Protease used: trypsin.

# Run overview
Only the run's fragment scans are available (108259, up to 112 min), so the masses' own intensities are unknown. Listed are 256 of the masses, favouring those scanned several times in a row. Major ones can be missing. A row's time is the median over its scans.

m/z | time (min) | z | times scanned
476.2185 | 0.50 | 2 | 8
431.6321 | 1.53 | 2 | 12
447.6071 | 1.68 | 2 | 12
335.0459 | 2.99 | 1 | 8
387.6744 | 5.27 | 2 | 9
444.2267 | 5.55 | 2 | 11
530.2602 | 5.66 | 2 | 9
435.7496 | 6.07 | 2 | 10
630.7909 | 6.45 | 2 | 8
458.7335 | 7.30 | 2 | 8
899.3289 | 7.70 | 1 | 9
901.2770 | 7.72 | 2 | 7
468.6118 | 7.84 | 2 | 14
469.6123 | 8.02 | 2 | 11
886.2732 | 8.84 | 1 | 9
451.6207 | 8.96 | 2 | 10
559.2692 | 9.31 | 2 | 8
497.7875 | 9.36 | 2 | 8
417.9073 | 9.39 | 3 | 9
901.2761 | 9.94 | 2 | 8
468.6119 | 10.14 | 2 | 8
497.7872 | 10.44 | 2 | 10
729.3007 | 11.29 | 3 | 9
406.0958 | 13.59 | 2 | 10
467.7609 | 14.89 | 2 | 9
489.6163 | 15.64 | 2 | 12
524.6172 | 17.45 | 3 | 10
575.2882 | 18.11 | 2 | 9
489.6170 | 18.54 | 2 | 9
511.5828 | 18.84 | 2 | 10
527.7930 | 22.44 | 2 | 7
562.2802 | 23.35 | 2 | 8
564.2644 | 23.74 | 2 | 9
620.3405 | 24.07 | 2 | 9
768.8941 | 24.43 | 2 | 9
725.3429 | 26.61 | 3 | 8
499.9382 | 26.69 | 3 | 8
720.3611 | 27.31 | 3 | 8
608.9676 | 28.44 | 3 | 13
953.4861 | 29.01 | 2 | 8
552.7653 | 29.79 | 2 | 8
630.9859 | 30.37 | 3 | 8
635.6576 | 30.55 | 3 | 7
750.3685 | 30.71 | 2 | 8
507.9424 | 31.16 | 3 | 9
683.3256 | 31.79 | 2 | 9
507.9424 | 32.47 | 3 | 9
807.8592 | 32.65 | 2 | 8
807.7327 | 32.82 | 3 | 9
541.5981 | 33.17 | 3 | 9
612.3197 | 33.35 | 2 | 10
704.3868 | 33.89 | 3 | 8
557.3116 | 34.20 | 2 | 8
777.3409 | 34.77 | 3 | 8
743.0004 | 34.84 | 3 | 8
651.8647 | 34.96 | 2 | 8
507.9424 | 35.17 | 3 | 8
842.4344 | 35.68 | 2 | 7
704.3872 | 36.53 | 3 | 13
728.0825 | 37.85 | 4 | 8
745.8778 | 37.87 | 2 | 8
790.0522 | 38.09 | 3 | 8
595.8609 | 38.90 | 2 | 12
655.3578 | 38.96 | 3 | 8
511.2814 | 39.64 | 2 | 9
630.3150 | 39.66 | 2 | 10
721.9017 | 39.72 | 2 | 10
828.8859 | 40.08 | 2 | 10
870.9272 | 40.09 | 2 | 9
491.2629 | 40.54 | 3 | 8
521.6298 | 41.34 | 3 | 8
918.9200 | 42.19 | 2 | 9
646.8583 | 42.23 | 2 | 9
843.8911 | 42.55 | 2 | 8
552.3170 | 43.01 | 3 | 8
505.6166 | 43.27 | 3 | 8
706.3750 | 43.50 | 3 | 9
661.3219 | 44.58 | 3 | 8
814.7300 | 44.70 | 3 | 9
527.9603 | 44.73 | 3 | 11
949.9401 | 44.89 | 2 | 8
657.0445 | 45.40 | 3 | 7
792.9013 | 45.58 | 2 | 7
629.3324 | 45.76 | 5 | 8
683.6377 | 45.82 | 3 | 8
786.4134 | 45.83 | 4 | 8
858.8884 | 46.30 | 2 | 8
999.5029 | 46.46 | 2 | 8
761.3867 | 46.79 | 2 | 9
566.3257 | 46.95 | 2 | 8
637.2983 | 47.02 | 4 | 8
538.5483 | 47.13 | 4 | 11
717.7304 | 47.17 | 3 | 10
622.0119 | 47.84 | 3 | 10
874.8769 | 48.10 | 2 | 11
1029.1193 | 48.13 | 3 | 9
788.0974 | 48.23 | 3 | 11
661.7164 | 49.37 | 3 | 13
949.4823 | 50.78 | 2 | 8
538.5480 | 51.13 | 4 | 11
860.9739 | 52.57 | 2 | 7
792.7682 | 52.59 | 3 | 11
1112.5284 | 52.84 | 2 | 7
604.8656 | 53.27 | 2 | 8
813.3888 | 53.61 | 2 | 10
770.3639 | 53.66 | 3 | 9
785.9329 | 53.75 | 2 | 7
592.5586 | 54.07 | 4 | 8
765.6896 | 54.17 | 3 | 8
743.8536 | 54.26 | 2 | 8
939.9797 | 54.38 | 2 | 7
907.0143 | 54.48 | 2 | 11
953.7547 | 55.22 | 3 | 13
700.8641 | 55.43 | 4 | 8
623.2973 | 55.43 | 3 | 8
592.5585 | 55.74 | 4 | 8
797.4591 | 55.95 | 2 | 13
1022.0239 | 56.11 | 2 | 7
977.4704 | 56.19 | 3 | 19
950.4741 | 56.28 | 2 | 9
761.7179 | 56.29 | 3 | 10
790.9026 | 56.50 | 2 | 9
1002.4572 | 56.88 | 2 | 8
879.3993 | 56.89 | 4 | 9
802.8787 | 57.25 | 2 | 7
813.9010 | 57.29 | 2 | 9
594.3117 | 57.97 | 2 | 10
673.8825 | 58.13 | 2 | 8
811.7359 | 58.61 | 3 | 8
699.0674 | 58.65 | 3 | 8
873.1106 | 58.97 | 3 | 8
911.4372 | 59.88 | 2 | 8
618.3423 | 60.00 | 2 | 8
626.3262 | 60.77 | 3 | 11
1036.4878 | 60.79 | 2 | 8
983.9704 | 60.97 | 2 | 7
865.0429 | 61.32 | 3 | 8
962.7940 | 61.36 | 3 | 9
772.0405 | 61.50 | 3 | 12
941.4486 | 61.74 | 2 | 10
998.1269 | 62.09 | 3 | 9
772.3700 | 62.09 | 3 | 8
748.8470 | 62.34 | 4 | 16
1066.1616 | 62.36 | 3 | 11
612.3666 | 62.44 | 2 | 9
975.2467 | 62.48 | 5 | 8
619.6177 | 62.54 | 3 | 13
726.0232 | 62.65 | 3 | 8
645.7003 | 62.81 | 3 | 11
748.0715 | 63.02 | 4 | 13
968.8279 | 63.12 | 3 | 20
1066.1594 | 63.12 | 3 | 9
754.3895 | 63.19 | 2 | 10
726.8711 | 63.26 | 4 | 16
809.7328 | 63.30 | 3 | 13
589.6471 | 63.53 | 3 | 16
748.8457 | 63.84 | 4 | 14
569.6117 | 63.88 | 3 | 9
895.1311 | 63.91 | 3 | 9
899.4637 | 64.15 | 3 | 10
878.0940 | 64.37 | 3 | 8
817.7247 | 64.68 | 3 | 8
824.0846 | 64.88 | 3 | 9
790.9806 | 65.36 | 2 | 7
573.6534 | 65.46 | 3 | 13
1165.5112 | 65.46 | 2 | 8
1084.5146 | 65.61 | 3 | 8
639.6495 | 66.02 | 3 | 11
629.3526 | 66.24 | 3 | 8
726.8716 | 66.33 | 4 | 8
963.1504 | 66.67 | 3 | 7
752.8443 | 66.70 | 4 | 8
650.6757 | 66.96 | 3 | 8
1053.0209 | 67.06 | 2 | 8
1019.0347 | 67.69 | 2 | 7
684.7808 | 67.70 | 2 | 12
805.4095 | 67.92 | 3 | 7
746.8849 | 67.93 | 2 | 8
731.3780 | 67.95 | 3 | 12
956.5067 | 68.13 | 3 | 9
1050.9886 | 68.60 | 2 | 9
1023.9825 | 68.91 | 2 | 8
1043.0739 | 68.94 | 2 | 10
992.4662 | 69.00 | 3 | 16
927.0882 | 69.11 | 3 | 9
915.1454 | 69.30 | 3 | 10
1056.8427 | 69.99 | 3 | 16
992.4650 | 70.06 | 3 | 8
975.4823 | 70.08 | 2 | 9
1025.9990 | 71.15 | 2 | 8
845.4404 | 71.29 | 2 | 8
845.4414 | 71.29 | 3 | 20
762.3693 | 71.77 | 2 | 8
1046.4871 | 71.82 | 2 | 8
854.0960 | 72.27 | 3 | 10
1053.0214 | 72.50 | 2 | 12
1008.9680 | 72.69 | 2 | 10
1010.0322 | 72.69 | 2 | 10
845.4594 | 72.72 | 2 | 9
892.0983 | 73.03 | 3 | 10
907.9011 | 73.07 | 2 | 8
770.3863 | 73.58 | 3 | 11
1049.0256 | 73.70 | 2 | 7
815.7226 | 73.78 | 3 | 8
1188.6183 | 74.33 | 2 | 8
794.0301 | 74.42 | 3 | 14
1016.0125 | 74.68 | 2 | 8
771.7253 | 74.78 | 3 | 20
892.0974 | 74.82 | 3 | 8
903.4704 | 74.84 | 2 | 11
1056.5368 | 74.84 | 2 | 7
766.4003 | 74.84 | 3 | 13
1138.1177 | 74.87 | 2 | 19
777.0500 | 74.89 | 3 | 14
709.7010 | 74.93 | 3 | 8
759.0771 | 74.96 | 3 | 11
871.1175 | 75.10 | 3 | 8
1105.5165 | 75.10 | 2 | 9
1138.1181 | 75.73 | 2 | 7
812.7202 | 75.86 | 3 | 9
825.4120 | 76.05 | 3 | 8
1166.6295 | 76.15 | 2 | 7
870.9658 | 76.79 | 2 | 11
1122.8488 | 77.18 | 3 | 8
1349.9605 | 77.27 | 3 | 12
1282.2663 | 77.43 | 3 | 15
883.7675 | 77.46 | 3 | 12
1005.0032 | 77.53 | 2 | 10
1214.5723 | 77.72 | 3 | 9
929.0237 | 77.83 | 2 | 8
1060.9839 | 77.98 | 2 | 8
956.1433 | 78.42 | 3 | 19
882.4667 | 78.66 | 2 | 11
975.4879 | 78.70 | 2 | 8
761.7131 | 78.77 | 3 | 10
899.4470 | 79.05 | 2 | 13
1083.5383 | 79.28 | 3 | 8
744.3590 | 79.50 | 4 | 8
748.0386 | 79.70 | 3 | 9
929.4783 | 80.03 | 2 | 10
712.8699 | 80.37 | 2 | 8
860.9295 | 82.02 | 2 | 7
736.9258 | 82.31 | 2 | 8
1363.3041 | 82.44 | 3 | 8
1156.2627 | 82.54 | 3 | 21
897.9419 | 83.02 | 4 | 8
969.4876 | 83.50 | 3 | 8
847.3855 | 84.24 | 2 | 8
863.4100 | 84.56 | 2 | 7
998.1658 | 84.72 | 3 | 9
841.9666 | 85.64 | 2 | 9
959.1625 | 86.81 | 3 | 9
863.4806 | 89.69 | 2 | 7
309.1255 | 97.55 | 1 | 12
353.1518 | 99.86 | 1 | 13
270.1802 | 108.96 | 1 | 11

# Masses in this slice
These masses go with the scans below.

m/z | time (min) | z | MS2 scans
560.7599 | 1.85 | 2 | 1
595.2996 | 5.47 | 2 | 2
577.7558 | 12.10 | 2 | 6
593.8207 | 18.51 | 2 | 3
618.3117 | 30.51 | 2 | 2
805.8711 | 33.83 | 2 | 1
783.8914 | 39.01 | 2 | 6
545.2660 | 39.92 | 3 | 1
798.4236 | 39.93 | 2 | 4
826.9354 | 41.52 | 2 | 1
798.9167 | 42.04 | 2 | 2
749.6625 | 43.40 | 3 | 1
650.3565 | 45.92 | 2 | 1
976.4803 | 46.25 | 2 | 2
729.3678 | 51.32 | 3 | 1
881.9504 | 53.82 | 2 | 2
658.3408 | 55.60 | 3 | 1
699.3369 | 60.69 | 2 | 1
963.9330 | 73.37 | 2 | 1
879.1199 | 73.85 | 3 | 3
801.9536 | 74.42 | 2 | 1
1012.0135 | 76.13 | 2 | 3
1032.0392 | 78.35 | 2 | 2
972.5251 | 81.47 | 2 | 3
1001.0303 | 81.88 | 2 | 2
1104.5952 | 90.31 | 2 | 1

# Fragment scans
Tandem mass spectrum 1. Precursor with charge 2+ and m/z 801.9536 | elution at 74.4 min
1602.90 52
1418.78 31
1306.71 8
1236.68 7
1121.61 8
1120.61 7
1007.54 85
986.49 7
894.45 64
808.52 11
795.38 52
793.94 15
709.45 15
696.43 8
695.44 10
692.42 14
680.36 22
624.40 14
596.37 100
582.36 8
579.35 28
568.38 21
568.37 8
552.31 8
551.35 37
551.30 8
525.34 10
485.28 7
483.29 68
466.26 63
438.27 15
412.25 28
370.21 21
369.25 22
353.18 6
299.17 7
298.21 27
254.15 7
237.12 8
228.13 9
Putative peptide: IAIANILVDEGYIAK
Confidence: 0.99
Fragment ions:
1602.90 52 parent+
1418.78 31 y13+
1306.71 8 unassigned
1236.68 7 unassigned
1121.61 8 unassigned
1120.61 7 y10+
1007.54 85 y9+
986.49 7 unassigned
894.45 64 y8+
808.52 11 b8+
795.38 52 y7+
793.94 15 unassigned
709.45 15 b7+
696.43 8 unassigned
695.44 10 unassigned
692.42 14 b7-NH3+
680.36 22 y6+
624.40 14 unassigned
596.37 100 b6+
582.36 8 unassigned
579.35 28 b6-NH3+
568.38 21 unassigned
568.37 8 unassigned
552.31 8 unassigned
551.35 37 unassigned
551.30 8 unassigned
525.34 10 unassigned
485.28 7 unassigned
483.29 68 b5+
466.26 63 b5-NH3+
438.27 15 unassigned
412.25 28 int(IANI)
370.21 21 int(AIAN)
369.25 22 b4+
353.18 6 unassigned
299.17 7 int(IAN)
298.21 27 b3+
254.15 7 unassigned
237.12 8 unassigned
228.13 9 int(NI)

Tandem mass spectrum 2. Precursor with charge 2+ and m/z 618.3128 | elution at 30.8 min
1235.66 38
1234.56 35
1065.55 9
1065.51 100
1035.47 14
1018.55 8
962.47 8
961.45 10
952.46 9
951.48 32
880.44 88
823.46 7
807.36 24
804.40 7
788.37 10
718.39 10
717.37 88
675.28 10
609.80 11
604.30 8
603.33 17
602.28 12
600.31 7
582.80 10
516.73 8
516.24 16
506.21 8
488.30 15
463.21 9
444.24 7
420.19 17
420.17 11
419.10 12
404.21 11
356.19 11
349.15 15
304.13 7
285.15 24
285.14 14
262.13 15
Putative peptide: AVNAYNDLIDK
Confidence: 0.70
Alternatives: AVNAYNDLLDK (0.25)
I/L variants: identical fragment masses.
Fragment ions under the best match:
1235.66 38 unassigned
1234.56 35 unassigned
1065.55 9 unassigned
1065.51 100 y9+
1035.47 14 unassigned
1018.55 8 unassigned
962.47 8 unassigned
961.45 10 unassigned
952.46 9 unassigned
951.48 32 y8+
880.44 88 y7+
823.46 7 unassigned
807.36 24 unassigned
804.40 7 unassigned
788.37 10 unassigned
718.39 10 unassigned
717.37 88 y6+
675.28 10 unassigned
609.80 11 parent-NH3++
604.30 8 unassigned
603.33 17 y5+
602.28 12 unassigned
600.31 7 unassigned
582.80 10 y10++
516.73 8 unassigned
516.24 16 unassigned
506.21 8 unassigned
488.30 15 y4+
463.21 9 unassigned
444.24 7 unassigned
420.19 17 unassigned
420.17 11 unassigned
419.10 12 unassigned
404.21 11 unassigned
356.19 11 b4+
349.15 15 int(NAY)
304.13 7 unassigned
285.15 24 b3+
285.14 14 unassigned
262.13 15 unassigned

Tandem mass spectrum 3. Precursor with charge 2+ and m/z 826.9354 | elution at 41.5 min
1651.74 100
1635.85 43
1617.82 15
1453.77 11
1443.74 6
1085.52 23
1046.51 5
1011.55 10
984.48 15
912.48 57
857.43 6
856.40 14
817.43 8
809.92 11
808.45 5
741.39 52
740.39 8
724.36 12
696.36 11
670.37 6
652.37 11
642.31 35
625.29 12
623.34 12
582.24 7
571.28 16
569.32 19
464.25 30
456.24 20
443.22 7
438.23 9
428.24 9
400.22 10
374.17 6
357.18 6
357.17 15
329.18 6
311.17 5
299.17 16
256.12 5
Putative peptide: (+57.02)-LQTNGAVPDVLQQGR
Confidence: 0.35
Fragment ions:
1651.74 100 unassigned
1635.85 43 unassigned
1617.82 15 unassigned
1453.77 11 unassigned
1443.74 6 unassigned
1085.52 23 unassigned
1046.51 5 unassigned
1011.55 10 y9+
984.48 15 unassigned
912.48 57 y8+
857.43 6 unassigned
856.40 14 unassigned
817.43 8 unassigned
809.92 11 unassigned
808.45 5 unassigned
741.39 52 b7+
740.39 8 unassigned
724.36 12 b7-NH3+
696.36 11 unassigned
670.37 6 unassigned
652.37 11 unassigned
642.31 35 b6+
625.29 12 b6-NH3+
623.34 12 unassigned
582.24 7 unassigned
571.28 16 b5+
569.32 19 unassigned
464.25 30 unassigned
456.24 20 int(DVLQ)
443.22 7 unassigned
438.23 9 unassigned
428.24 9 unassigned
400.22 10 b3+
374.17 6 unassigned
357.18 6 unassigned
357.17 15 unassigned
329.18 6 unassigned
311.17 5 unassigned
299.17 16 b2+
256.12 5 unassigned

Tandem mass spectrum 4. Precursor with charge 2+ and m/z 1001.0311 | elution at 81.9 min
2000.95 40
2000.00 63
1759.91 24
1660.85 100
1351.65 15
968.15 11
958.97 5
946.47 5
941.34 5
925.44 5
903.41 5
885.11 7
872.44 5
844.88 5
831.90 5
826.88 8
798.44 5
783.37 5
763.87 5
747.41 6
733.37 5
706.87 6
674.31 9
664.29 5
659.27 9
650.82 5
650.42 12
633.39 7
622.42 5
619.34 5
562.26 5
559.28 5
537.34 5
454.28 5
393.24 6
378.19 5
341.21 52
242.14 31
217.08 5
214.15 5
Putative peptide: (+57.02)-ALVPVLPTEEEFPYAIR
Confidence: 0.40
Fragment ions:
2000.95 40 unassigned
2000.00 63 unassigned
1759.91 24 y15+
1660.85 100 y14+
1351.65 15 y11+
968.15 11 unassigned
958.97 5 unassigned
946.47 5 unassigned
941.34 5 unassigned
925.44 5 unassigned
903.41 5 unassigned
885.11 7 unassigned
872.44 5 unassigned
844.88 5 unassigned
831.90 5 unassigned
826.88 8 unassigned
798.44 5 unassigned
783.37 5 unassigned
763.87 5 unassigned
747.41 6 unassigned
733.37 5 unassigned
706.87 6 unassigned
674.31 9 unassigned
664.29 5 unassigned
659.27 9 unassigned
650.82 5 unassigned
650.42 12 b6+
633.39 7 unassigned
622.42 5 a6+
619.34 5 y5+
562.26 5 unassigned
559.28 5 unassigned
537.34 5 b5+
454.28 5 unassigned
393.24 6 unassigned
378.19 5 unassigned
341.21 52 b3+
242.14 31 b2+
217.08 5 unassigned
214.15 5 unassigned

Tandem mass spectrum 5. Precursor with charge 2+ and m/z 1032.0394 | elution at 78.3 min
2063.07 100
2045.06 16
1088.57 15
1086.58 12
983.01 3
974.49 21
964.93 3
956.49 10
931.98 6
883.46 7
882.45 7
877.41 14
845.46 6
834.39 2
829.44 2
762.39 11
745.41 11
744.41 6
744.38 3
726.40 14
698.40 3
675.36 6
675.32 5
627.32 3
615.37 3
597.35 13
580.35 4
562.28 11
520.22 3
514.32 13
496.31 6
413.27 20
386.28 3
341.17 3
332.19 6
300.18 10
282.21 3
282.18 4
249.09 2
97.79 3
Putative peptide: VTVLTTETEIVDSLTEGQK
Confidence: 0.99
Fragment ions:
2063.07 100 parent+
2045.06 16 unassigned
1088.57 15 unassigned
1086.58 12 unassigned
983.01 3 unassigned
974.49 21 b9+
964.93 3 unassigned
956.49 10 b9-H2O+
931.98 6 y17++
883.46 7 unassigned
882.45 7 y16++
877.41 14 y8+
845.46 6 b8+
834.39 2 unassigned
829.44 2 unassigned
762.39 11 y7+
745.41 11 unassigned
744.41 6 b7+
744.38 3 y7-H2O+
726.40 14 b7-H2O+
698.40 3 unassigned
675.36 6 y6+
675.32 5 unassigned
627.32 3 unassigned
615.37 3 b6+
597.35 13 b6-H2O+
580.35 4 unassigned
562.28 11 y5+
520.22 3 unassigned
514.32 13 b5+
496.31 6 b5-H2O+
413.27 20 b4+
386.28 3 unassigned
341.17 3 unassigned
332.19 6 y3+
300.18 10 b3+
282.21 3 unassigned
282.18 4 b3-H2O+
249.09 2 unassigned
97.79 3 unassigned

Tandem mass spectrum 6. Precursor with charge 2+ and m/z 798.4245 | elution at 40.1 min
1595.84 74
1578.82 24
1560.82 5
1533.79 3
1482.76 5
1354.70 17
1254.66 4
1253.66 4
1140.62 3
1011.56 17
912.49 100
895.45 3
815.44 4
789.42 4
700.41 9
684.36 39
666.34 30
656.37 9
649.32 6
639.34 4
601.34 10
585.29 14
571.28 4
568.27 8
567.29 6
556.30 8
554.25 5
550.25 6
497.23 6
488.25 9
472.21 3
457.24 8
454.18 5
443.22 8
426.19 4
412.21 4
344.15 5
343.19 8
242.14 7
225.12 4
Putative peptide: LQTNGAVPDVLQQGR
Confidence: 0.99
Fragment ions:
1595.84 74 parent+
1578.82 24 unassigned
1560.82 5 unassigned
1533.79 3 unassigned
1482.76 5 y14+
1354.70 17 y13+
1254.66 4 y12+ 13C
1253.66 4 y12+
1140.62 3 unassigned
1011.56 17 y9+
912.49 100 y8+
895.45 3 y8-NH3+
815.44 4 y7+
789.42 4 parent-H2O++
700.41 9 y6+
684.36 39 b7+
666.34 30 unassigned
656.37 9 a7+
649.32 6 unassigned
639.34 4 unassigned
601.34 10 y5+
585.29 14 b6+
571.28 4 unassigned
568.27 8 b6-NH3+
567.29 6 b6-H2O+
556.30 8 unassigned
554.25 5 unassigned
550.25 6 unassigned
497.23 6 b5-NH3+
488.25 9 y4+
472.21 3 unassigned
457.24 8 b4+
454.18 5 unassigned
443.22 8 unassigned
426.19 4 unassigned
412.21 4 unassigned
344.15 5 int(QTN)
343.19 8 b3+
242.14 7 b2+
225.12 4 unassigned

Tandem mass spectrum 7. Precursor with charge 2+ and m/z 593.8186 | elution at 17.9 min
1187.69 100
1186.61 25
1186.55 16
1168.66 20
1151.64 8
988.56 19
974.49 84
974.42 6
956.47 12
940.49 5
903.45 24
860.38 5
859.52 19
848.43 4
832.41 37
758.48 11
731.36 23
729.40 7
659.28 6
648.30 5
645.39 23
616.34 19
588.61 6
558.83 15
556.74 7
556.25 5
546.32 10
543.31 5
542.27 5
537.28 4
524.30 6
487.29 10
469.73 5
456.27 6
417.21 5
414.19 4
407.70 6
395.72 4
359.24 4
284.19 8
Putative peptide: LVAATDEQIAR
Confidence: 0.99
Fragment ions:
1187.69 100 unassigned
1186.61 25 unassigned
1186.55 16 unassigned
1168.66 20 unassigned
1151.64 8 unassigned
988.56 19 unassigned
974.49 84 y9+
974.42 6 unassigned
956.47 12 y9-H2O+
940.49 5 unassigned
903.45 24 y8+
860.38 5 unassigned
859.52 19 unassigned
848.43 4 unassigned
832.41 37 y7+
758.48 11 unassigned
731.36 23 y6+
729.40 7 unassigned
659.28 6 unassigned
648.30 5 unassigned
645.39 23 unassigned
616.34 19 y5+
588.61 6 unassigned
558.83 15 unassigned
556.74 7 unassigned
556.25 5 unassigned
546.32 10 unassigned
543.31 5 unassigned
542.27 5 unassigned
537.28 4 y10++
524.30 6 unassigned
487.29 10 unassigned
469.73 5 unassigned
456.27 6 unassigned
417.21 5 unassigned
414.19 4 unassigned
407.70 6 unassigned
395.72 4 unassigned
359.24 4 y3+
284.19 8 b3+

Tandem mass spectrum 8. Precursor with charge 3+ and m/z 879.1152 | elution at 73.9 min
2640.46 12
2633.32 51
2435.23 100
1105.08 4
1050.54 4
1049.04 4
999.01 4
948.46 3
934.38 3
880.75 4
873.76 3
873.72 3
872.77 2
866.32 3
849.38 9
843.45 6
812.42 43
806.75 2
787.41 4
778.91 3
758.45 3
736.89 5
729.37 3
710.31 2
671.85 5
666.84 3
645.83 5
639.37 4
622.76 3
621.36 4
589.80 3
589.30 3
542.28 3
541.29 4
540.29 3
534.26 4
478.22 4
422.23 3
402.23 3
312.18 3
Putative peptide: SLPIEVTNGTLEGDIKPGDITFYR
Confidence: 0.60
Fragment ions:
2640.46 12 unassigned
2633.32 51 unassigned
2435.23 100 y22+
1105.08 4 unassigned
1050.54 4 unassigned
1049.04 4 unassigned
999.01 4 y18++
948.46 3 y17++
934.38 3 unassigned
880.75 4 unassigned
873.76 3 unassigned
873.72 3 unassigned
872.77 2 unassigned
866.32 3 unassigned
849.38 9 unassigned
843.45 6 unassigned
812.42 43 y14++
806.75 2 unassigned
787.41 4 unassigned
778.91 3 unassigned
758.45 3 unassigned
736.89 5 unassigned
729.37 3 unassigned
710.31 2 unassigned
671.85 5 unassigned
666.84 3 unassigned
645.83 5 unassigned
639.37 4 b6+
622.76 3 unassigned
621.36 4 b6-H2O+
589.80 3 unassigned
589.30 3 unassigned
542.28 3 unassigned
541.29 4 unassigned
540.29 3 b5+
534.26 4 unassigned
478.22 4 unassigned
422.23 3 unassigned
402.23 3 unassigned
312.18 3 unassigned

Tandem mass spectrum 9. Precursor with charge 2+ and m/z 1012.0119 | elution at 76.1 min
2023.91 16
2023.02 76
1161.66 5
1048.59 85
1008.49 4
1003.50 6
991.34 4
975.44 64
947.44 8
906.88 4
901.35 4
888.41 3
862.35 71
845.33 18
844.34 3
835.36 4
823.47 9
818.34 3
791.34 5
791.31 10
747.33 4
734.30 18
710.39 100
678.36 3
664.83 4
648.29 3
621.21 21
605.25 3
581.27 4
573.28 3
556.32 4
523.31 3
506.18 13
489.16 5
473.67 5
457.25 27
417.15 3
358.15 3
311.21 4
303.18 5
Putative peptide: DNFEDLGALPQLPGVGPQR
Confidence: 0.99
Fragment ions:
2023.91 16 unassigned
2023.02 76 parent+
1161.66 5 y11+
1048.59 85 y10+
1008.49 4 unassigned
1003.50 6 parent-NH3++
991.34 4 unassigned
975.44 64 b9+
947.44 8 a9+
906.88 4 unassigned
901.35 4 unassigned
888.41 3 unassigned
862.35 71 b8+
845.33 18 b8-NH3+
844.34 3 b8-H2O+
835.36 4 unassigned
823.47 9 y8+
818.34 3 unassigned
791.34 5 unassigned
791.31 10 b7+
747.33 4 unassigned
734.30 18 b6+
710.39 100 y7+
678.36 3 unassigned
664.83 4 unassigned
648.29 3 unassigned
621.21 21 b5+
605.25 3 unassigned
581.27 4 unassigned
573.28 3 unassigned
556.32 4 y5+
523.31 3 unassigned
506.18 13 b4+
489.16 5 b4-NH3+
473.67 5 unassigned
457.25 27 y4+
417.15 3 unassigned
358.15 3 unassigned
311.21 4 unassigned
303.18 5 unassigned

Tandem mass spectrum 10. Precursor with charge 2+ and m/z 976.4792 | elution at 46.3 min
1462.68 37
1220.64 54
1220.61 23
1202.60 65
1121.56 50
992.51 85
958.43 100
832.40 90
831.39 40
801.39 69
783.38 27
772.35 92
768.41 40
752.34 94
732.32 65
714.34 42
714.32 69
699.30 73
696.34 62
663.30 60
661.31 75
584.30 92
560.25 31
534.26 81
Putative peptide: TETLDTAVEPLSQQTYR
Confidence: 0.90
Fragment ions:
1462.68 37 unassigned
1220.64 54 y10+
1220.61 23 unassigned
1202.60 65 y10-H2O+
1121.56 50 y9+
992.51 85 y8+
958.43 100 unassigned
832.40 90 unassigned
831.39 40 b8+
801.39 69 unassigned
783.38 27 unassigned
772.35 92 unassigned
768.41 40 unassigned
752.34 94 unassigned
732.32 65 unassigned
714.34 42 unassigned
714.32 69 b7-H2O+
699.30 73 unassigned
696.34 62 unassigned
663.30 60 unassigned
661.31 75 b6+
584.30 92 unassigned
560.25 31 b5+
534.26 81 unassigned

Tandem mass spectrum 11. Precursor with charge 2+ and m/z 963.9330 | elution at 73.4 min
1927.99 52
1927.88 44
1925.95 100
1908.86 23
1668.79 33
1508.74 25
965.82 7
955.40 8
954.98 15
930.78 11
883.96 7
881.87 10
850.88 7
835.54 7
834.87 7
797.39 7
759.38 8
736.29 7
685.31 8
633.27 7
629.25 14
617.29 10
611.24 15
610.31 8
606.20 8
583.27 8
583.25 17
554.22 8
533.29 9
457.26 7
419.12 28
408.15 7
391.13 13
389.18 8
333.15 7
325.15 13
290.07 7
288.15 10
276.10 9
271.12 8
Putative peptide: EEC(+57.02)PIPEYLDEYLEK
Confidence: 0.40
Fragment ions:
1927.99 52 unassigned
1927.88 44 unassigned
1925.95 100 unassigned
1908.86 23 unassigned
1668.79 33 y13+
1508.74 25 y12+
965.82 7 unassigned
955.40 8 unassigned
954.98 15 unassigned
930.78 11 unassigned
883.96 7 unassigned
881.87 10 unassigned
850.88 7 unassigned
835.54 7 unassigned
834.87 7 unassigned
797.39 7 unassigned
759.38 8 unassigned
736.29 7 unassigned
685.31 8 unassigned
633.27 7 unassigned
629.25 14 b5+
617.29 10 unassigned
611.24 15 b5-H2O+
610.31 8 unassigned
606.20 8 unassigned
583.27 8 unassigned
583.25 17 unassigned
554.22 8 unassigned
533.29 9 unassigned
457.26 7 unassigned
419.12 28 b3+
408.15 7 unassigned
391.13 13 a3+
389.18 8 unassigned
333.15 7 unassigned
325.15 13 unassigned
290.07 7 unassigned
288.15 10 unassigned
276.10 9 unassigned
271.12 8 unassigned

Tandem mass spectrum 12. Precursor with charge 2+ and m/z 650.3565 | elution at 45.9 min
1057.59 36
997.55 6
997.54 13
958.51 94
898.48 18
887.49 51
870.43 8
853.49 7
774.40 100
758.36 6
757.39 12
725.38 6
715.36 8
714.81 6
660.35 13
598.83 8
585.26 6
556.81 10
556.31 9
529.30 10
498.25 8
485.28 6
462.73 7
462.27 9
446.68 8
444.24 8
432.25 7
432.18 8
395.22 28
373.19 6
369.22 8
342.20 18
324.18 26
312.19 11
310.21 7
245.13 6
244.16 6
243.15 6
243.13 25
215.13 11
Putative peptide: EIVAINDLTSPK
Confidence: 0.99
Fragment ions:
1057.59 36 y10+
997.55 6 unassigned
997.54 13 unassigned
958.51 94 y9+
898.48 18 unassigned
887.49 51 y8+
870.43 8 unassigned
853.49 7 unassigned
774.40 100 y7+
758.36 6 unassigned
757.39 12 unassigned
725.38 6 unassigned
715.36 8 unassigned
714.81 6 unassigned
660.35 13 y6+
598.83 8 unassigned
585.26 6 unassigned
556.81 10 unassigned
556.31 9 unassigned
529.30 10 y10++
498.25 8 unassigned
485.28 6 unassigned
462.73 7 unassigned
462.27 9 unassigned
446.68 8 unassigned
444.24 8 y8++
432.25 7 y4+
432.18 8 unassigned
395.22 28 b4-H2O+
373.19 6 unassigned
369.22 8 unassigned
342.20 18 unassigned
324.18 26 unassigned
312.19 11 unassigned
310.21 7 unassigned
245.13 6 unassigned
244.16 6 y2+
243.15 6 unassigned
243.13 25 unassigned
215.13 11 unassigned

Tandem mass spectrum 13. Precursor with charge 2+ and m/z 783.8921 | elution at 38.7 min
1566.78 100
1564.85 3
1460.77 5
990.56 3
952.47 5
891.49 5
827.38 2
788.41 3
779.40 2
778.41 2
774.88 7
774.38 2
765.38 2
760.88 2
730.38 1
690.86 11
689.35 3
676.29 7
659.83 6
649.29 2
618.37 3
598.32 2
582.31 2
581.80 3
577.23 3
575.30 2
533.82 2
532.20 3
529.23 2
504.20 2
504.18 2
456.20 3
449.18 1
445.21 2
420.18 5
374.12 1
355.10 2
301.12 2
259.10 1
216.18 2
Putative peptide: GENFEVLC(+57.02)ETIKK
Confidence: 0.99
Fragment ions:
1566.78 100 parent+
1564.85 3 unassigned
1460.77 5 unassigned
990.56 3 y8+
952.47 5 unassigned
891.49 5 y7+
827.38 2 unassigned
788.41 3 unassigned
779.40 2 unassigned
778.41 2 y6+
774.88 7 parent-H2O++
774.38 2 unassigned
765.38 2 unassigned
760.88 2 unassigned
730.38 1 unassigned
690.86 11 y11++
689.35 3 unassigned
676.29 7 b6+
659.83 6 unassigned
649.29 2 unassigned
618.37 3 y5+
598.32 2 unassigned
582.31 2 unassigned
581.80 3 unassigned
577.23 3 b5+
575.30 2 unassigned
533.82 2 unassigned
532.20 3 unassigned
529.23 2 unassigned
504.20 2 unassigned
504.18 2 unassigned
456.20 3 unassigned
449.18 1 unassigned
445.21 2 unassigned
420.18 5 unassigned
374.12 1 unassigned
355.10 2 unassigned
301.12 2 unassigned
259.10 1 unassigned
216.18 2 unassigned

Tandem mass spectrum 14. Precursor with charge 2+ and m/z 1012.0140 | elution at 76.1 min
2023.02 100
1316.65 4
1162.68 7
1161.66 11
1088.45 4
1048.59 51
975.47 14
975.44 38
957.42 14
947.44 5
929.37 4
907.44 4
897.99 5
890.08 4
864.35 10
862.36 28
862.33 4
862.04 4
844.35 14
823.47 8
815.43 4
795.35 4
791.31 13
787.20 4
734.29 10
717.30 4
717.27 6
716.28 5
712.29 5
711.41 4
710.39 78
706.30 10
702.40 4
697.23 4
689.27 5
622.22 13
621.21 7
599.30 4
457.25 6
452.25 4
Same precursor as scan 9 and at about the same time. The peaks in common include scan 9's b7+, b8+, b9+, y4+, y7+, y8+, y10+ and y11+.
Putative peptide: DNFEDLGALPQLPGVGPQR
Confidence: 0.90
Fragment ions:
2023.02 100 unassigned
1316.65 4 unassigned
1162.68 7 unassigned
1161.66 11 y11+
1088.45 4 unassigned
1048.59 51 y10+
975.47 14 unassigned
975.44 38 b9+
957.42 14 b9-H2O+
947.44 5 a9+
929.37 4 unassigned
907.44 4 unassigned
897.99 5 unassigned
890.08 4 unassigned
864.35 10 unassigned
862.36 28 b8+
862.33 4 unassigned
862.04 4 unassigned
844.35 14 b8-H2O+
823.47 8 y8+
815.43 4 y16-NH3++
795.35 4 unassigned
791.31 13 b7+
787.20 4 unassigned
734.29 10 b6+
717.30 4 unassigned
717.27 6 b6-NH3+
716.28 5 b6-H2O+
712.29 5 unassigned
711.41 4 unassigned
710.39 78 y7+
706.30 10 a6+
702.40 4 unassigned
697.23 4 unassigned
689.27 5 unassigned
622.22 13 unassigned
621.21 7 b5+
599.30 4 unassigned
457.25 6 y4+
452.25 4 unassigned

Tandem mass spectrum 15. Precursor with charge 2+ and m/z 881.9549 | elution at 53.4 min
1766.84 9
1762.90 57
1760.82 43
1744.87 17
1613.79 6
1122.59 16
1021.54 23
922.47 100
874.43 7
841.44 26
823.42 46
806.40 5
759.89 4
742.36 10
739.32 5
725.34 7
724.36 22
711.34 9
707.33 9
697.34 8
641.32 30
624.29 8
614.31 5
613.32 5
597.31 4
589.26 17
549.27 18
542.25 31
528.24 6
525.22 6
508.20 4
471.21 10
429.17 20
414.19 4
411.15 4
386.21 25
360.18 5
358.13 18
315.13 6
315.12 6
Putative peptide: INDQAVTVPLYYPNR
Confidence: 0.99
Fragment ions:
1766.84 9 unassigned
1762.90 57 parent+
1760.82 43 unassigned
1744.87 17 unassigned
1613.79 6 unassigned
1122.59 16 y9+
1021.54 23 y8+
922.47 100 y7+
874.43 7 unassigned
841.44 26 b8+
823.42 46 b8-H2O+
806.40 5 unassigned
759.89 4 y13-NH3++
742.36 10 b7+
739.32 5 unassigned
725.34 7 b7-NH3+
724.36 22 b7-H2O+
711.34 9 unassigned
707.33 9 unassigned
697.34 8 unassigned
641.32 30 b6+
624.29 8 b6-NH3+
614.31 5 unassigned
613.32 5 unassigned
597.31 4 unassigned
589.26 17 unassigned
549.27 18 y4+
542.25 31 b5+
528.24 6 unassigned
525.22 6 b5-NH3+
508.20 4 unassigned
471.21 10 b4+
429.17 20 int(NDQA)
414.19 4 int(DQAV)
411.15 4 unassigned
386.21 25 y3+
360.18 5 unassigned
358.13 18 int(NDQ)
315.13 6 int(DQA)
315.12 6 unassigned

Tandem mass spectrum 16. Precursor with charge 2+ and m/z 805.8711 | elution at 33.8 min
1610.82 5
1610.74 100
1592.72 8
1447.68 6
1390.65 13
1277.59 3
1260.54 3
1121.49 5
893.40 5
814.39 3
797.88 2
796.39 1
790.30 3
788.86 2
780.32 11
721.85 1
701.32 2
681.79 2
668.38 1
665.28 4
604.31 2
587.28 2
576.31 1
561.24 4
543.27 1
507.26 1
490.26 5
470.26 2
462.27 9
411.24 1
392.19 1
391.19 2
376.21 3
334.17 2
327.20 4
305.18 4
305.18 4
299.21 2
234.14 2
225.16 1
Putative peptide: YGIGVNNIDC(+57.02)EAASK
Confidence: 0.99
Fragment ions:
1610.82 5 unassigned
1610.74 100 parent+
1592.72 8 unassigned
1447.68 6 y14+
1390.65 13 y13+
1277.59 3 y12+
1260.54 3 y12-NH3+
1121.49 5 y10+
893.40 5 y8+
814.39 3 b8-NH3+
797.88 2 unassigned
796.39 1 unassigned
790.30 3 unassigned
788.86 2 unassigned
780.32 11 y7+
721.85 1 unassigned
701.32 2 b7-NH3+
681.79 2 unassigned
668.38 1 unassigned
665.28 4 y6+
604.31 2 b6+
587.28 2 b6-NH3+
576.31 1 a6+
561.24 4 y10++
543.27 1 unassigned
507.26 1 unassigned
490.26 5 b5+
470.26 2 unassigned
462.27 9 a5+
411.24 1 unassigned
392.19 1 unassigned
391.19 2 b4+
376.21 3 y4+
334.17 2 b3+
327.20 4 unassigned
305.18 4 y3+
305.18 4 unassigned
299.21 2 unassigned
234.14 2 unassigned
225.16 1 unassigned

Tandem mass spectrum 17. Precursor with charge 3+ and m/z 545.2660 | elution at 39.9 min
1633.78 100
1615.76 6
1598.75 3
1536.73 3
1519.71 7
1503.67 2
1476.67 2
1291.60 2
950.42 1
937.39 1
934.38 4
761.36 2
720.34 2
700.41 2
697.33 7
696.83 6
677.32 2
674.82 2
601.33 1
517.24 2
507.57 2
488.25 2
Putative peptide: LQTNGAVPDVLQQGR + a calcium ion in place of two protons (+37.947 Da) (site open)
Confidence: 0.40
Fragment ions:
1633.78 100 parent+
1615.76 6 unassigned
1598.75 3 unassigned
1536.73 3 unassigned
1519.71 7 unassigned
1503.67 2 y14-NH3+
1476.67 2 unassigned
1291.60 2 y12+
950.42 1 y8+
937.39 1 unassigned
934.38 4 b9+
761.36 2 unassigned
720.34 2 unassigned
700.41 2 y6+
697.33 7 y13++ 13C
696.83 6 y13++
677.32 2 unassigned
674.82 2 unassigned
601.33 1 y5+
517.24 2 unassigned
507.57 2 y14+++
488.25 2 y4+

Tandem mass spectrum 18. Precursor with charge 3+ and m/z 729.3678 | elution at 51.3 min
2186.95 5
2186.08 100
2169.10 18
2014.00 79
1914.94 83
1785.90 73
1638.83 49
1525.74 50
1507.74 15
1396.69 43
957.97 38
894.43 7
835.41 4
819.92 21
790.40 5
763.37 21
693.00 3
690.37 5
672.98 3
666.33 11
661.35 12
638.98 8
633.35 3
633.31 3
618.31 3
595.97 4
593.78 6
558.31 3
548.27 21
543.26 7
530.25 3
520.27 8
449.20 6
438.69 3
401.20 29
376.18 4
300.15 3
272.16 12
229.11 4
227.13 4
Putative peptide: TAVEFIEPLTHEEGVSQATK
Confidence: 0.99
Fragment ions:
2186.95 5 unassigned
2186.08 100 parent+
2169.10 18 unassigned
2014.00 79 y18+
1914.94 83 y17+
1785.90 73 y16+
1638.83 49 y15+
1525.74 50 y14+
1507.74 15 y14-H2O+
1396.69 43 y13+
957.97 38 y17++
894.43 7 unassigned
835.41 4 unassigned
819.92 21 y15++
790.40 5 b7+
763.37 21 y14++
693.00 3 unassigned
690.37 5 y7+
672.98 3 unassigned
666.33 11 unassigned
661.35 12 b6+
638.98 8 y17+++
633.35 3 y6+
633.31 3 unassigned
618.31 3 unassigned
595.97 4 unassigned
593.78 6 y11++
558.31 3 unassigned
548.27 21 b5+
543.26 7 y10++
530.25 3 b5-H2O+
520.27 8 unassigned
449.20 6 unassigned
438.69 3 unassigned
401.20 29 b4+
376.18 4 unassigned
300.15 3 unassigned
272.16 12 b3+
229.11 4 unassigned
227.13 4 unassigned

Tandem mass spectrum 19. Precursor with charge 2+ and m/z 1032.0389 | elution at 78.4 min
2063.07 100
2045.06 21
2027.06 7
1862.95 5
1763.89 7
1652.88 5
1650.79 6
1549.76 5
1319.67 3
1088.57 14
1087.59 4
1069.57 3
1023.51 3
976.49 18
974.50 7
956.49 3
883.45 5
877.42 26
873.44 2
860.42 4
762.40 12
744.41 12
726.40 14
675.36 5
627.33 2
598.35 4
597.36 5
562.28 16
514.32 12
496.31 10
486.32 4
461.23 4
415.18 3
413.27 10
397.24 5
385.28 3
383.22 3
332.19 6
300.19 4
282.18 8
The same precursor as scan 5 and at about the same time. The peaks in common include scan 5's b5+, b7+, b9+, y3+, y5+, y6+, y7+ and y8+.
Putative peptide: VTVLTTETEIVDSLTEGQK
Confidence: 0.99
Fragment ions:
2063.07 100 parent+
2045.06 21 unassigned
2027.06 7 unassigned
1862.95 5 y17+
1763.89 7 y16+
1652.88 5 unassigned
1650.79 6 y15+
1549.76 5 y14+
1319.67 3 y12+
1088.57 14 unassigned
1087.59 4 b10+
1069.57 3 b10-H2O+
1023.51 3 parent-NH3++
976.49 18 y9+
974.50 7 b9+
956.49 3 b9-H2O+
883.45 5 unassigned
877.42 26 y8+
873.44 2 y16-H2O++
860.42 4 unassigned
762.40 12 y7+
744.41 12 b7+
726.40 14 b7-H2O+
675.36 5 y6+
627.33 2 unassigned
598.35 4 unassigned
597.36 5 b6-H2O+
562.28 16 y5+
514.32 12 b5+
496.31 10 b5-H2O+
486.32 4 a5+
461.23 4 y4+
415.18 3 unassigned
413.27 10 b4+
397.24 5 unassigned
385.28 3 a4+
383.22 3 unassigned
332.19 6 y3+
300.19 4 b3+
282.18 8 b3-H2O+

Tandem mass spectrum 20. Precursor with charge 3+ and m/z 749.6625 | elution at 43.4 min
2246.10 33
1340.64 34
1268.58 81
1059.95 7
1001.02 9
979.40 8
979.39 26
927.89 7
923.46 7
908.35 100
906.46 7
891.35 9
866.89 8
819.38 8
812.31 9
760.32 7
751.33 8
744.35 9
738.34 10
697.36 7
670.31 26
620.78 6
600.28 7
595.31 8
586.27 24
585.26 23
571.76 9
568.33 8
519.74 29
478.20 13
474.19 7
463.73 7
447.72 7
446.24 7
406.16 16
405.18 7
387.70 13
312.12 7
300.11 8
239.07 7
Putative peptide: TAVSHVEAGADMVAPSDMMDGR
Confidence: 0.90
Fragment ions:
2246.10 33 unassigned
1340.64 34 unassigned
1268.58 81 b13+
1059.95 7 unassigned
1001.02 9 unassigned
979.40 8 y9+
979.39 26 unassigned
927.89 7 unassigned
923.46 7 b10+
908.35 100 y8+
906.46 7 unassigned
891.35 9 unassigned
866.89 8 unassigned
819.38 8 unassigned
812.31 9 unassigned
760.32 7 unassigned
751.33 8 unassigned
744.35 9 unassigned
738.34 10 unassigned
697.36 7 unassigned
670.31 26 b14++
620.78 6 unassigned
600.28 7 unassigned
595.31 8 b6+
586.27 24 unassigned
585.26 23 b12++
571.76 9 unassigned
568.33 8 unassigned
519.74 29 b11++
478.20 13 y4+
474.19 7 unassigned
463.73 7 unassigned
447.72 7 unassigned
446.24 7 unassigned
406.16 16 y7++
405.18 7 unassigned
387.70 13 unassigned
312.12 7 unassigned
300.11 8 unassigned
239.07 7 unassigned

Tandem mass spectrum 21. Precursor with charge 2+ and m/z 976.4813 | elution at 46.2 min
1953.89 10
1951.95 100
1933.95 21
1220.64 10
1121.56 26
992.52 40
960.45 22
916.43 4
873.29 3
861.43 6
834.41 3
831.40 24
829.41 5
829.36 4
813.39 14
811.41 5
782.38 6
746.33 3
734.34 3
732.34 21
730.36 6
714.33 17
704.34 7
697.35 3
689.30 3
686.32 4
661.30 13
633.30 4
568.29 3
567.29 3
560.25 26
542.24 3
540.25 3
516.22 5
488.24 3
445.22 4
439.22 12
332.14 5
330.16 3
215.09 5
Same precursor as scan 10 and at about the same time. Recurring here: that scan's b5+, b6+, b8+, y8+, y9+ and y10+.
Putative peptide: TETLDTAVEPLSQQTYR
Confidence: 0.99
Fragment ions:
1953.89 10 unassigned
1951.95 100 parent+
1933.95 21 unassigned
1220.64 10 y10+
1121.56 26 y9+
992.52 40 y8+
960.45 22 b9+
916.43 4 unassigned
873.29 3 unassigned
861.43 6 y15++
834.41 3 unassigned
831.40 24 b8+
829.41 5 unassigned
829.36 4 unassigned
813.39 14 b8-H2O+
811.41 5 unassigned
782.38 6 y6+
746.33 3 unassigned
734.34 3 unassigned
732.34 21 b7+
730.36 6 unassigned
714.33 17 b7-H2O+
704.34 7 a7+
697.35 3 unassigned
689.30 3 unassigned
686.32 4 unassigned
661.30 13 b6+
633.30 4 unassigned
568.29 3 unassigned
567.29 3 y4+
560.25 26 b5+
542.24 3 b5-H2O+
540.25 3 unassigned
516.22 5 unassigned
488.24 3 y8-NH3++
445.22 4 b4+
439.22 12 y3+
332.14 5 b3+
330.16 3 int(TLD)
215.09 5 unassigned

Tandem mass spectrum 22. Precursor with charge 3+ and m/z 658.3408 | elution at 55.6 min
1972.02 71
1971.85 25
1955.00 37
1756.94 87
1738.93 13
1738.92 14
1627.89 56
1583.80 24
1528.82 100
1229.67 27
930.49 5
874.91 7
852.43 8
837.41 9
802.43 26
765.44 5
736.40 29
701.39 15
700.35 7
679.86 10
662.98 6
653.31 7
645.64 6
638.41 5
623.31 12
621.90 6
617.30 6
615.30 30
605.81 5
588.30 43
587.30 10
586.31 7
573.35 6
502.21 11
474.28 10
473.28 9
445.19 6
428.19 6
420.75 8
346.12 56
Putative peptide: not identified

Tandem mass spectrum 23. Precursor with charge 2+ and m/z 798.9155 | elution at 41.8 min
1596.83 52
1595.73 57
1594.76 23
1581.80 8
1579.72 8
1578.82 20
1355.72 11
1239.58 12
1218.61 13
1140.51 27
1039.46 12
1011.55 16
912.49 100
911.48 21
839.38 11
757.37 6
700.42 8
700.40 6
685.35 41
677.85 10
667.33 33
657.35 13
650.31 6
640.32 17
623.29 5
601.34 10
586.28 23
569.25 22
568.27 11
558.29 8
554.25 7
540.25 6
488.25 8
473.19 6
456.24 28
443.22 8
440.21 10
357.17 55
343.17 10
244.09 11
Compared with scan 6, the neutral mass is about 0.98 Da heavier. Recurring here: that scan's y4+, y5+, y6+, y8+ and y9+. Shifted by that mass: that scan's b6+ to 586.28, b7+ to 685.35.
Putative peptide: LQ(+0.98)TNGAVPDVLQQGR
Confidence: 0.70
Alternatives: LQTN(+0.98)GAVPDVLQQGR (0.15)
Too few site-determining ions to place the modification firmly.
Fragment ions under the best match:
1596.83 52 parent+
1595.73 57 unassigned
1594.76 23 unassigned
1581.80 8 unassigned
1579.72 8 unassigned
1578.82 20 unassigned
1355.72 11 unassigned
1239.58 12 unassigned
1218.61 13 unassigned
1140.51 27 unassigned
1039.46 12 unassigned
1011.55 16 y9+
912.49 100 y8+
911.48 21 unassigned
839.38 11 unassigned
757.37 6 unassigned
700.42 8 y6+
700.40 6 unassigned
685.35 41 b7+
677.85 10 y13++
667.33 33 b7-H2O+
657.35 13 a7+
650.31 6 unassigned
640.32 17 unassigned
623.29 5 unassigned
601.34 10 y5+
586.28 23 b6+
569.25 22 b6-NH3+
568.27 11 b6-H2O+
558.29 8 unassigned
554.25 7 unassigned
540.25 6 unassigned
488.25 8 y4+
473.19 6 unassigned
456.24 28 int(DVLQ)
443.22 8 unassigned
440.21 10 b4-H2O+
357.17 55 unassigned
343.17 10 y3-NH3+
244.09 11 unassigned

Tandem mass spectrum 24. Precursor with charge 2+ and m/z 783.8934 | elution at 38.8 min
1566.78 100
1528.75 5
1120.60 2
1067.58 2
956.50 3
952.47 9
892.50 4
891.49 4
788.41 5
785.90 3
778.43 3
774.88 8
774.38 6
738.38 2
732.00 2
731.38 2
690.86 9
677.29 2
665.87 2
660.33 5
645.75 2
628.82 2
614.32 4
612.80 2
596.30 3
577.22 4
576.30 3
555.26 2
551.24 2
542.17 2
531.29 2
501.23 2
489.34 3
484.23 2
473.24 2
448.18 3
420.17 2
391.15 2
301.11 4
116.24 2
The same precursor as scan 13 and at about the same time. The peaks in common include that scan's b5+, y7+ and y11++.
Putative peptide: GENFEVLC(+57.02)ETIKK
Confidence: 0.98
Fragment ions:
1566.78 100 parent+
1528.75 5 unassigned
1120.60 2 unassigned
1067.58 2 unassigned
956.50 3 unassigned
952.47 9 unassigned
892.50 4 unassigned
891.49 4 y7+
788.41 5 unassigned
785.90 3 unassigned
778.43 3 unassigned
774.88 8 parent-H2O++
774.38 6 unassigned
738.38 2 unassigned
732.00 2 unassigned
731.38 2 unassigned
690.86 9 y11++
677.29 2 unassigned
665.87 2 unassigned
660.33 5 unassigned
645.75 2 unassigned
628.82 2 unassigned
614.32 4 unassigned
612.80 2 unassigned
596.30 3 unassigned
577.22 4 b5+
576.30 3 unassigned
555.26 2 unassigned
551.24 2 unassigned
542.17 2 unassigned
531.29 2 unassigned
501.23 2 unassigned
489.34 3 y4+
484.23 2 unassigned
473.24 2 unassigned
448.18 3 b4+
420.17 2 unassigned
391.15 2 unassigned
301.11 4 b3+
116.24 2 unassigned

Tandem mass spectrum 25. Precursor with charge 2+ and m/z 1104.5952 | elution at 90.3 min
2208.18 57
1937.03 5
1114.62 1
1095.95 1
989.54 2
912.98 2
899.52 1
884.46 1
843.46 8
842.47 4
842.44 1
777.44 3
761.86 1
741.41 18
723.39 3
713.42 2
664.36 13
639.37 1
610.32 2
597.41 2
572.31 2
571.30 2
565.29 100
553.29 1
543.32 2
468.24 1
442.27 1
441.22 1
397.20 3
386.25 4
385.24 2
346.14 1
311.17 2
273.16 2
Putative peptide: GTIIGEGITFDDVLLVPAYSK
Confidence: 0.99
Fragment ions:
2208.18 57 unassigned
1937.03 5 y18+
1114.62 1 unassigned
1095.95 1 unassigned
989.54 2 b10+
912.98 2 unassigned
899.52 1 unassigned
884.46 1 unassigned
843.46 8 unassigned
842.47 4 b9+
842.44 1 unassigned
777.44 3 y7+
761.86 1 unassigned
741.41 18 b8+
723.39 3 b8-H2O+
713.42 2 a8+
664.36 13 y6+
639.37 1 unassigned
610.32 2 b7-H2O+
597.41 2 unassigned
572.31 2 unassigned
571.30 2 b6+
565.29 100 y5+
553.29 1 b6-H2O+
543.32 2 unassigned
468.24 1 y4+
442.27 1 b5+
441.22 1 unassigned
397.20 3 y3+
386.25 4 unassigned
385.24 2 b4+
346.14 1 unassigned
311.17 2 unassigned
273.16 2 unassigned

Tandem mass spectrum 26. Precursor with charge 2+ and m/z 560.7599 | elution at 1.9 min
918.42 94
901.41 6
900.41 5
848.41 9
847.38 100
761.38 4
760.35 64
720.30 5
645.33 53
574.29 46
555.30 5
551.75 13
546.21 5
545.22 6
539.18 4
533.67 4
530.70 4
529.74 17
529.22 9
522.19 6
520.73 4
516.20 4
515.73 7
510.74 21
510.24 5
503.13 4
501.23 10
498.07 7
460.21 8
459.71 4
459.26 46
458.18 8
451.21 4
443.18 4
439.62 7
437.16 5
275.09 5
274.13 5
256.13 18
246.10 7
Putative peptide: TTASDADGVQR
Confidence: 0.99
Fragment ions:
918.42 94 y9+
901.41 6 unassigned
900.41 5 y9-H2O+
848.41 9 unassigned
847.38 100 y8+
761.38 4 unassigned
760.35 64 y7+
720.30 5 unassigned
645.33 53 y6+
574.29 46 y5+
555.30 5 unassigned
551.75 13 parent-H2O++
546.21 5 unassigned
545.22 6 unassigned
539.18 4 unassigned
533.67 4 unassigned
530.70 4 unassigned
529.74 17 unassigned
529.22 9 b6-H2O+
522.19 6 unassigned
520.73 4 unassigned
516.20 4 unassigned
515.73 7 unassigned
510.74 21 unassigned
510.24 5 y10++
503.13 4 unassigned
501.23 10 y10-H2O++
498.07 7 unassigned
460.21 8 unassigned
459.71 4 unassigned
459.26 46 y4+
458.18 8 b5-H2O+
451.21 4 unassigned
443.18 4 unassigned
439.62 7 unassigned
437.16 5 unassigned
275.09 5 unassigned
274.13 5 b3+
256.13 18 b3-H2O+
246.10 7 unassigned

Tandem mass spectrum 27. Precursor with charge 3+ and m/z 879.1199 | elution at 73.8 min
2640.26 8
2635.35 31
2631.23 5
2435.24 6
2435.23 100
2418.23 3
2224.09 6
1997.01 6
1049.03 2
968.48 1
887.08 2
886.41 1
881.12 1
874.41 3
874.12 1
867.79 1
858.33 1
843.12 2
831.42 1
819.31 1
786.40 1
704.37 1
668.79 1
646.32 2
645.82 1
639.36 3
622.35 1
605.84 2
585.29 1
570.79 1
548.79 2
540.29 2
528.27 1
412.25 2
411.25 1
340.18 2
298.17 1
Putative peptide: SLPIEVTNGTLEGDIKPGDITFYR
Confidence: 0.90
Fragment ions:
2640.26 8 unassigned
2635.35 31 unassigned
2631.23 5 unassigned
2435.24 6 y22+
2435.23 100 unassigned
2418.23 3 y22-NH3+
2224.09 6 unassigned
1997.01 6 y18+
1049.03 2 unassigned
968.48 1 y8+
887.08 2 unassigned
886.41 1 unassigned
881.12 1 unassigned
874.41 3 unassigned
874.12 1 unassigned
867.79 1 unassigned
858.33 1 unassigned
843.12 2 unassigned
831.42 1 unassigned
819.31 1 unassigned
786.40 1 unassigned
704.37 1 unassigned
668.79 1 unassigned
646.32 2 unassigned
645.82 1 unassigned
639.36 3 b6+
622.35 1 unassigned
605.84 2 unassigned
585.29 1 unassigned
570.79 1 unassigned
548.79 2 y9++
540.29 2 b5+
528.27 1 unassigned
412.25 2 unassigned
411.25 1 b4+
340.18 2 unassigned
298.17 1 b3+

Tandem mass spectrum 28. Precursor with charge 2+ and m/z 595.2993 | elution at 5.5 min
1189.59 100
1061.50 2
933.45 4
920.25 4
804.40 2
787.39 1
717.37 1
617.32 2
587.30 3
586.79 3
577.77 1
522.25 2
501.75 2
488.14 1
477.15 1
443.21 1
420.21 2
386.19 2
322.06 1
Putative peptide: no confident match

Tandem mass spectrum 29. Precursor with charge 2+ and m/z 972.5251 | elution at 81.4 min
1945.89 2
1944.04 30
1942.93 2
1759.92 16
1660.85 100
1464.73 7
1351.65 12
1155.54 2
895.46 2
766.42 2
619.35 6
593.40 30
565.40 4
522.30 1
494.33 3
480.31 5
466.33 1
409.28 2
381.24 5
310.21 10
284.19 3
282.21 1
Putative peptide: ALVPVLPTEEEFPYAIR
Confidence: 0.99
Fragment ions:
1945.89 2 unassigned
1944.04 30 parent+
1942.93 2 unassigned
1759.92 16 y15+
1660.85 100 y14+
1464.73 7 y12+
1351.65 12 y11+
1155.54 2 unassigned
895.46 2 y7+
766.42 2 y6+
619.35 6 y5+
593.40 30 b6+
565.40 4 a6+
522.30 1 y4+
494.33 3 unassigned
480.31 5 b5+
466.33 1 unassigned
409.28 2 int(LVPV)
381.24 5 b4+
310.21 10 int(LVP)
284.19 3 b3+
282.21 1 unassigned

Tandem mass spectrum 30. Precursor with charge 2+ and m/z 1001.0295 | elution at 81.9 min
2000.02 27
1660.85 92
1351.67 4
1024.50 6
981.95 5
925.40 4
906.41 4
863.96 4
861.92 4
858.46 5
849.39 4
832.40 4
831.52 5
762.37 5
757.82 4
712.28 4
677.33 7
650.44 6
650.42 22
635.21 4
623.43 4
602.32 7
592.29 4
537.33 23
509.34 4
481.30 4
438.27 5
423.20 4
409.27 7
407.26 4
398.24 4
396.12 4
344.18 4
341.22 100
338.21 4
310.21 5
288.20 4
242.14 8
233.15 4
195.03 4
Putative peptide: (+57.02)-ALVPVLPTEEEFPYAIR
Confidence: 0.40
Fragment ions:
2000.02 27 unassigned
1660.85 92 y14+
1351.67 4 y11+
1024.50 6 y8+
981.95 5 unassigned
925.40 4 unassigned
906.41 4 unassigned
863.96 4 unassigned
861.92 4 unassigned
858.46 5 unassigned
849.39 4 unassigned
832.40 4 unassigned
831.52 5 unassigned
762.37 5 unassigned
757.82 4 unassigned
712.28 4 unassigned
677.33 7 unassigned
650.44 6 unassigned
650.42 22 b6+
635.21 4 unassigned
623.43 4 unassigned
602.32 7 y5-NH3+
592.29 4 unassigned
537.33 23 b5+
509.34 4 a5+
481.30 4 unassigned
438.27 5 b4+
423.20 4 unassigned
409.27 7 unassigned
407.26 4 int(PVLP)
398.24 4 unassigned
396.12 4 unassigned
344.18 4 unassigned
341.22 100 b3+
338.21 4 unassigned
310.21 5 int(LVP)
288.20 4 y2+
242.14 8 b2+
233.15 4 unassigned
195.03 4 unassigned

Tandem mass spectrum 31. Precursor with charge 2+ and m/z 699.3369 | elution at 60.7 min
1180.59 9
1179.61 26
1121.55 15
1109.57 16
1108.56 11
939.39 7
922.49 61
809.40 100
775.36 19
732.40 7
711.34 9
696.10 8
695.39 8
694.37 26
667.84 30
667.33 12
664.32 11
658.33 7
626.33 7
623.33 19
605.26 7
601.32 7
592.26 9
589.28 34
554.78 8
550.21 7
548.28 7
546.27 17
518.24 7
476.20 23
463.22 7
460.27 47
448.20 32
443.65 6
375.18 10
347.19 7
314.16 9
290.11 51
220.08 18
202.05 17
Putative peptide: AM(+15.99)AWLDAYLEAK
Confidence: 0.99
Fragment ions:
1180.59 9 unassigned
1179.61 26 y10+
1121.55 15 unassigned
1109.57 16 unassigned
1108.56 11 y9+
939.39 7 unassigned
922.49 61 y8+
809.40 100 y7+
775.36 19 b7+
732.40 7 unassigned
711.34 9 b7-CH4SO+
696.10 8 unassigned
695.39 8 unassigned
694.37 26 y6+
667.84 30 unassigned
667.33 12 unassigned
664.32 11 unassigned
658.33 7 unassigned
626.33 7 unassigned
623.33 19 y5+
605.26 7 unassigned
601.32 7 unassigned
592.26 9 unassigned
589.28 34 b5+
554.78 8 y9++
550.21 7 unassigned
548.28 7 unassigned
546.27 17 y9-NH3++
518.24 7 int(M(+15.99)AWL)
476.20 23 b4+
463.22 7 int(LDAY)
460.27 47 y4+
448.20 32 a4+
443.65 6 unassigned
375.18 10 unassigned
347.19 7 y3+
314.16 9 unassigned
290.11 51 b3+
220.08 18 unassigned
202.05 17 unassigned

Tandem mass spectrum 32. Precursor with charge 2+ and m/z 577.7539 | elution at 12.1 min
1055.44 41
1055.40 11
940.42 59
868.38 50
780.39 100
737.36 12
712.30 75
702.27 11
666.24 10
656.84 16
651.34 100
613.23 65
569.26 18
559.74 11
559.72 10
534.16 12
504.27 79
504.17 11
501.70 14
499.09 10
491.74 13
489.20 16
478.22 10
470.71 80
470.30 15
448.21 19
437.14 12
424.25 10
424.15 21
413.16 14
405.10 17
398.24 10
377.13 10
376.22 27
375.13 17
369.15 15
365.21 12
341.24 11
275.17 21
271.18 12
Putative peptide: VDC(+57.02)EFGATAGK
Confidence: 0.99
Fragment ions:
1055.44 41 y10+
1055.40 11 unassigned
940.42 59 y9+
868.38 50 unassigned
780.39 100 y8+
737.36 12 unassigned
712.30 75 unassigned
702.27 11 unassigned
666.24 10 unassigned
656.84 16 unassigned
651.34 100 y7+
613.23 65 unassigned
569.26 18 parent-NH3++
559.74 11 unassigned
559.72 10 unassigned
534.16 12 unassigned
504.27 79 y6+
504.17 11 b4+
501.70 14 unassigned
499.09 10 unassigned
491.74 13 unassigned
489.20 16 unassigned
478.22 10 unassigned
470.71 80 y9++
470.30 15 unassigned
448.21 19 unassigned
437.14 12 unassigned
424.25 10 unassigned
424.15 21 unassigned
413.16 14 unassigned
405.10 17 int(DC(+57.02)E)
398.24 10 unassigned
377.13 10 unassigned
376.22 27 y4+
375.13 17 b3+
369.15 15 unassigned
365.21 12 unassigned
341.24 11 unassigned
275.17 21 y3+
271.18 12 unassigned

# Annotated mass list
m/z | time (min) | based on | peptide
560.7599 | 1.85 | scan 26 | TTASDADGVQR
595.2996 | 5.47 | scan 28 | unlabelled
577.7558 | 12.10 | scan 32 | VDC(+57.02)EFGATAGK
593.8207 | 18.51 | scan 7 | LVAATDEQIAR
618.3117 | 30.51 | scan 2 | AVNAYNDLIDK (I or L uncertain)
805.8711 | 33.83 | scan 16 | YGIGVNNIDC(+57.02)EAASK
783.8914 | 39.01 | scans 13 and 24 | GENFEVLC(+57.02)ETIKK
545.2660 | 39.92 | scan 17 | LQTNGAVPDVLQQGR, carrying a calcium ion in place of two protons (+37.947 Da) at an undetermined site (only a guess)
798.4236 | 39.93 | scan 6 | LQTNGAVPDVLQQGR
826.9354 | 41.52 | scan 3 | (+57.02)-LQTNGAVPDVLQQGR (only a guess)
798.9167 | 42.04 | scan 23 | LQ(+0.98)TNGAVPDVLQQGR (site uncertain)
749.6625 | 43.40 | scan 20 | TAVSHVEAGADMVAPSDMMDGR
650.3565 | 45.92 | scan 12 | EIVAINDLTSPK
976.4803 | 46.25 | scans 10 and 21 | TETLDTAVEPLSQQTYR
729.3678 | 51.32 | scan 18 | TAVEFIEPLTHEEGVSQATK
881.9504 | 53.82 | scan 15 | INDQAVTVPLYYPNR
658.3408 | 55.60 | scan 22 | unlabelled
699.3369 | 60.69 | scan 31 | AM(+15.99)AWLDAYLEAK
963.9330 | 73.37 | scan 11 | EEC(+57.02)PIPEYLDEYLEK (only a guess)
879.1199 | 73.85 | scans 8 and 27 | SLPIEVTNGTLEGDIKPGDITFYR
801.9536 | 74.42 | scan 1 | IAIANILVDEGYIAK
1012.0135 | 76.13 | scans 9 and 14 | DNFEDLGALPQLPGVGPQR
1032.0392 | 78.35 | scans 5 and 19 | VTVLTTETEIVDSLTEGQK
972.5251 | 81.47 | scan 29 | ALVPVLPTEEEFPYAIR
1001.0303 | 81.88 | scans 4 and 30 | (+57.02)-ALVPVLPTEEEFPYAIR (only a guess)
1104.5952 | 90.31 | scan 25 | GTIIGEGITFDDVLLVPAYSK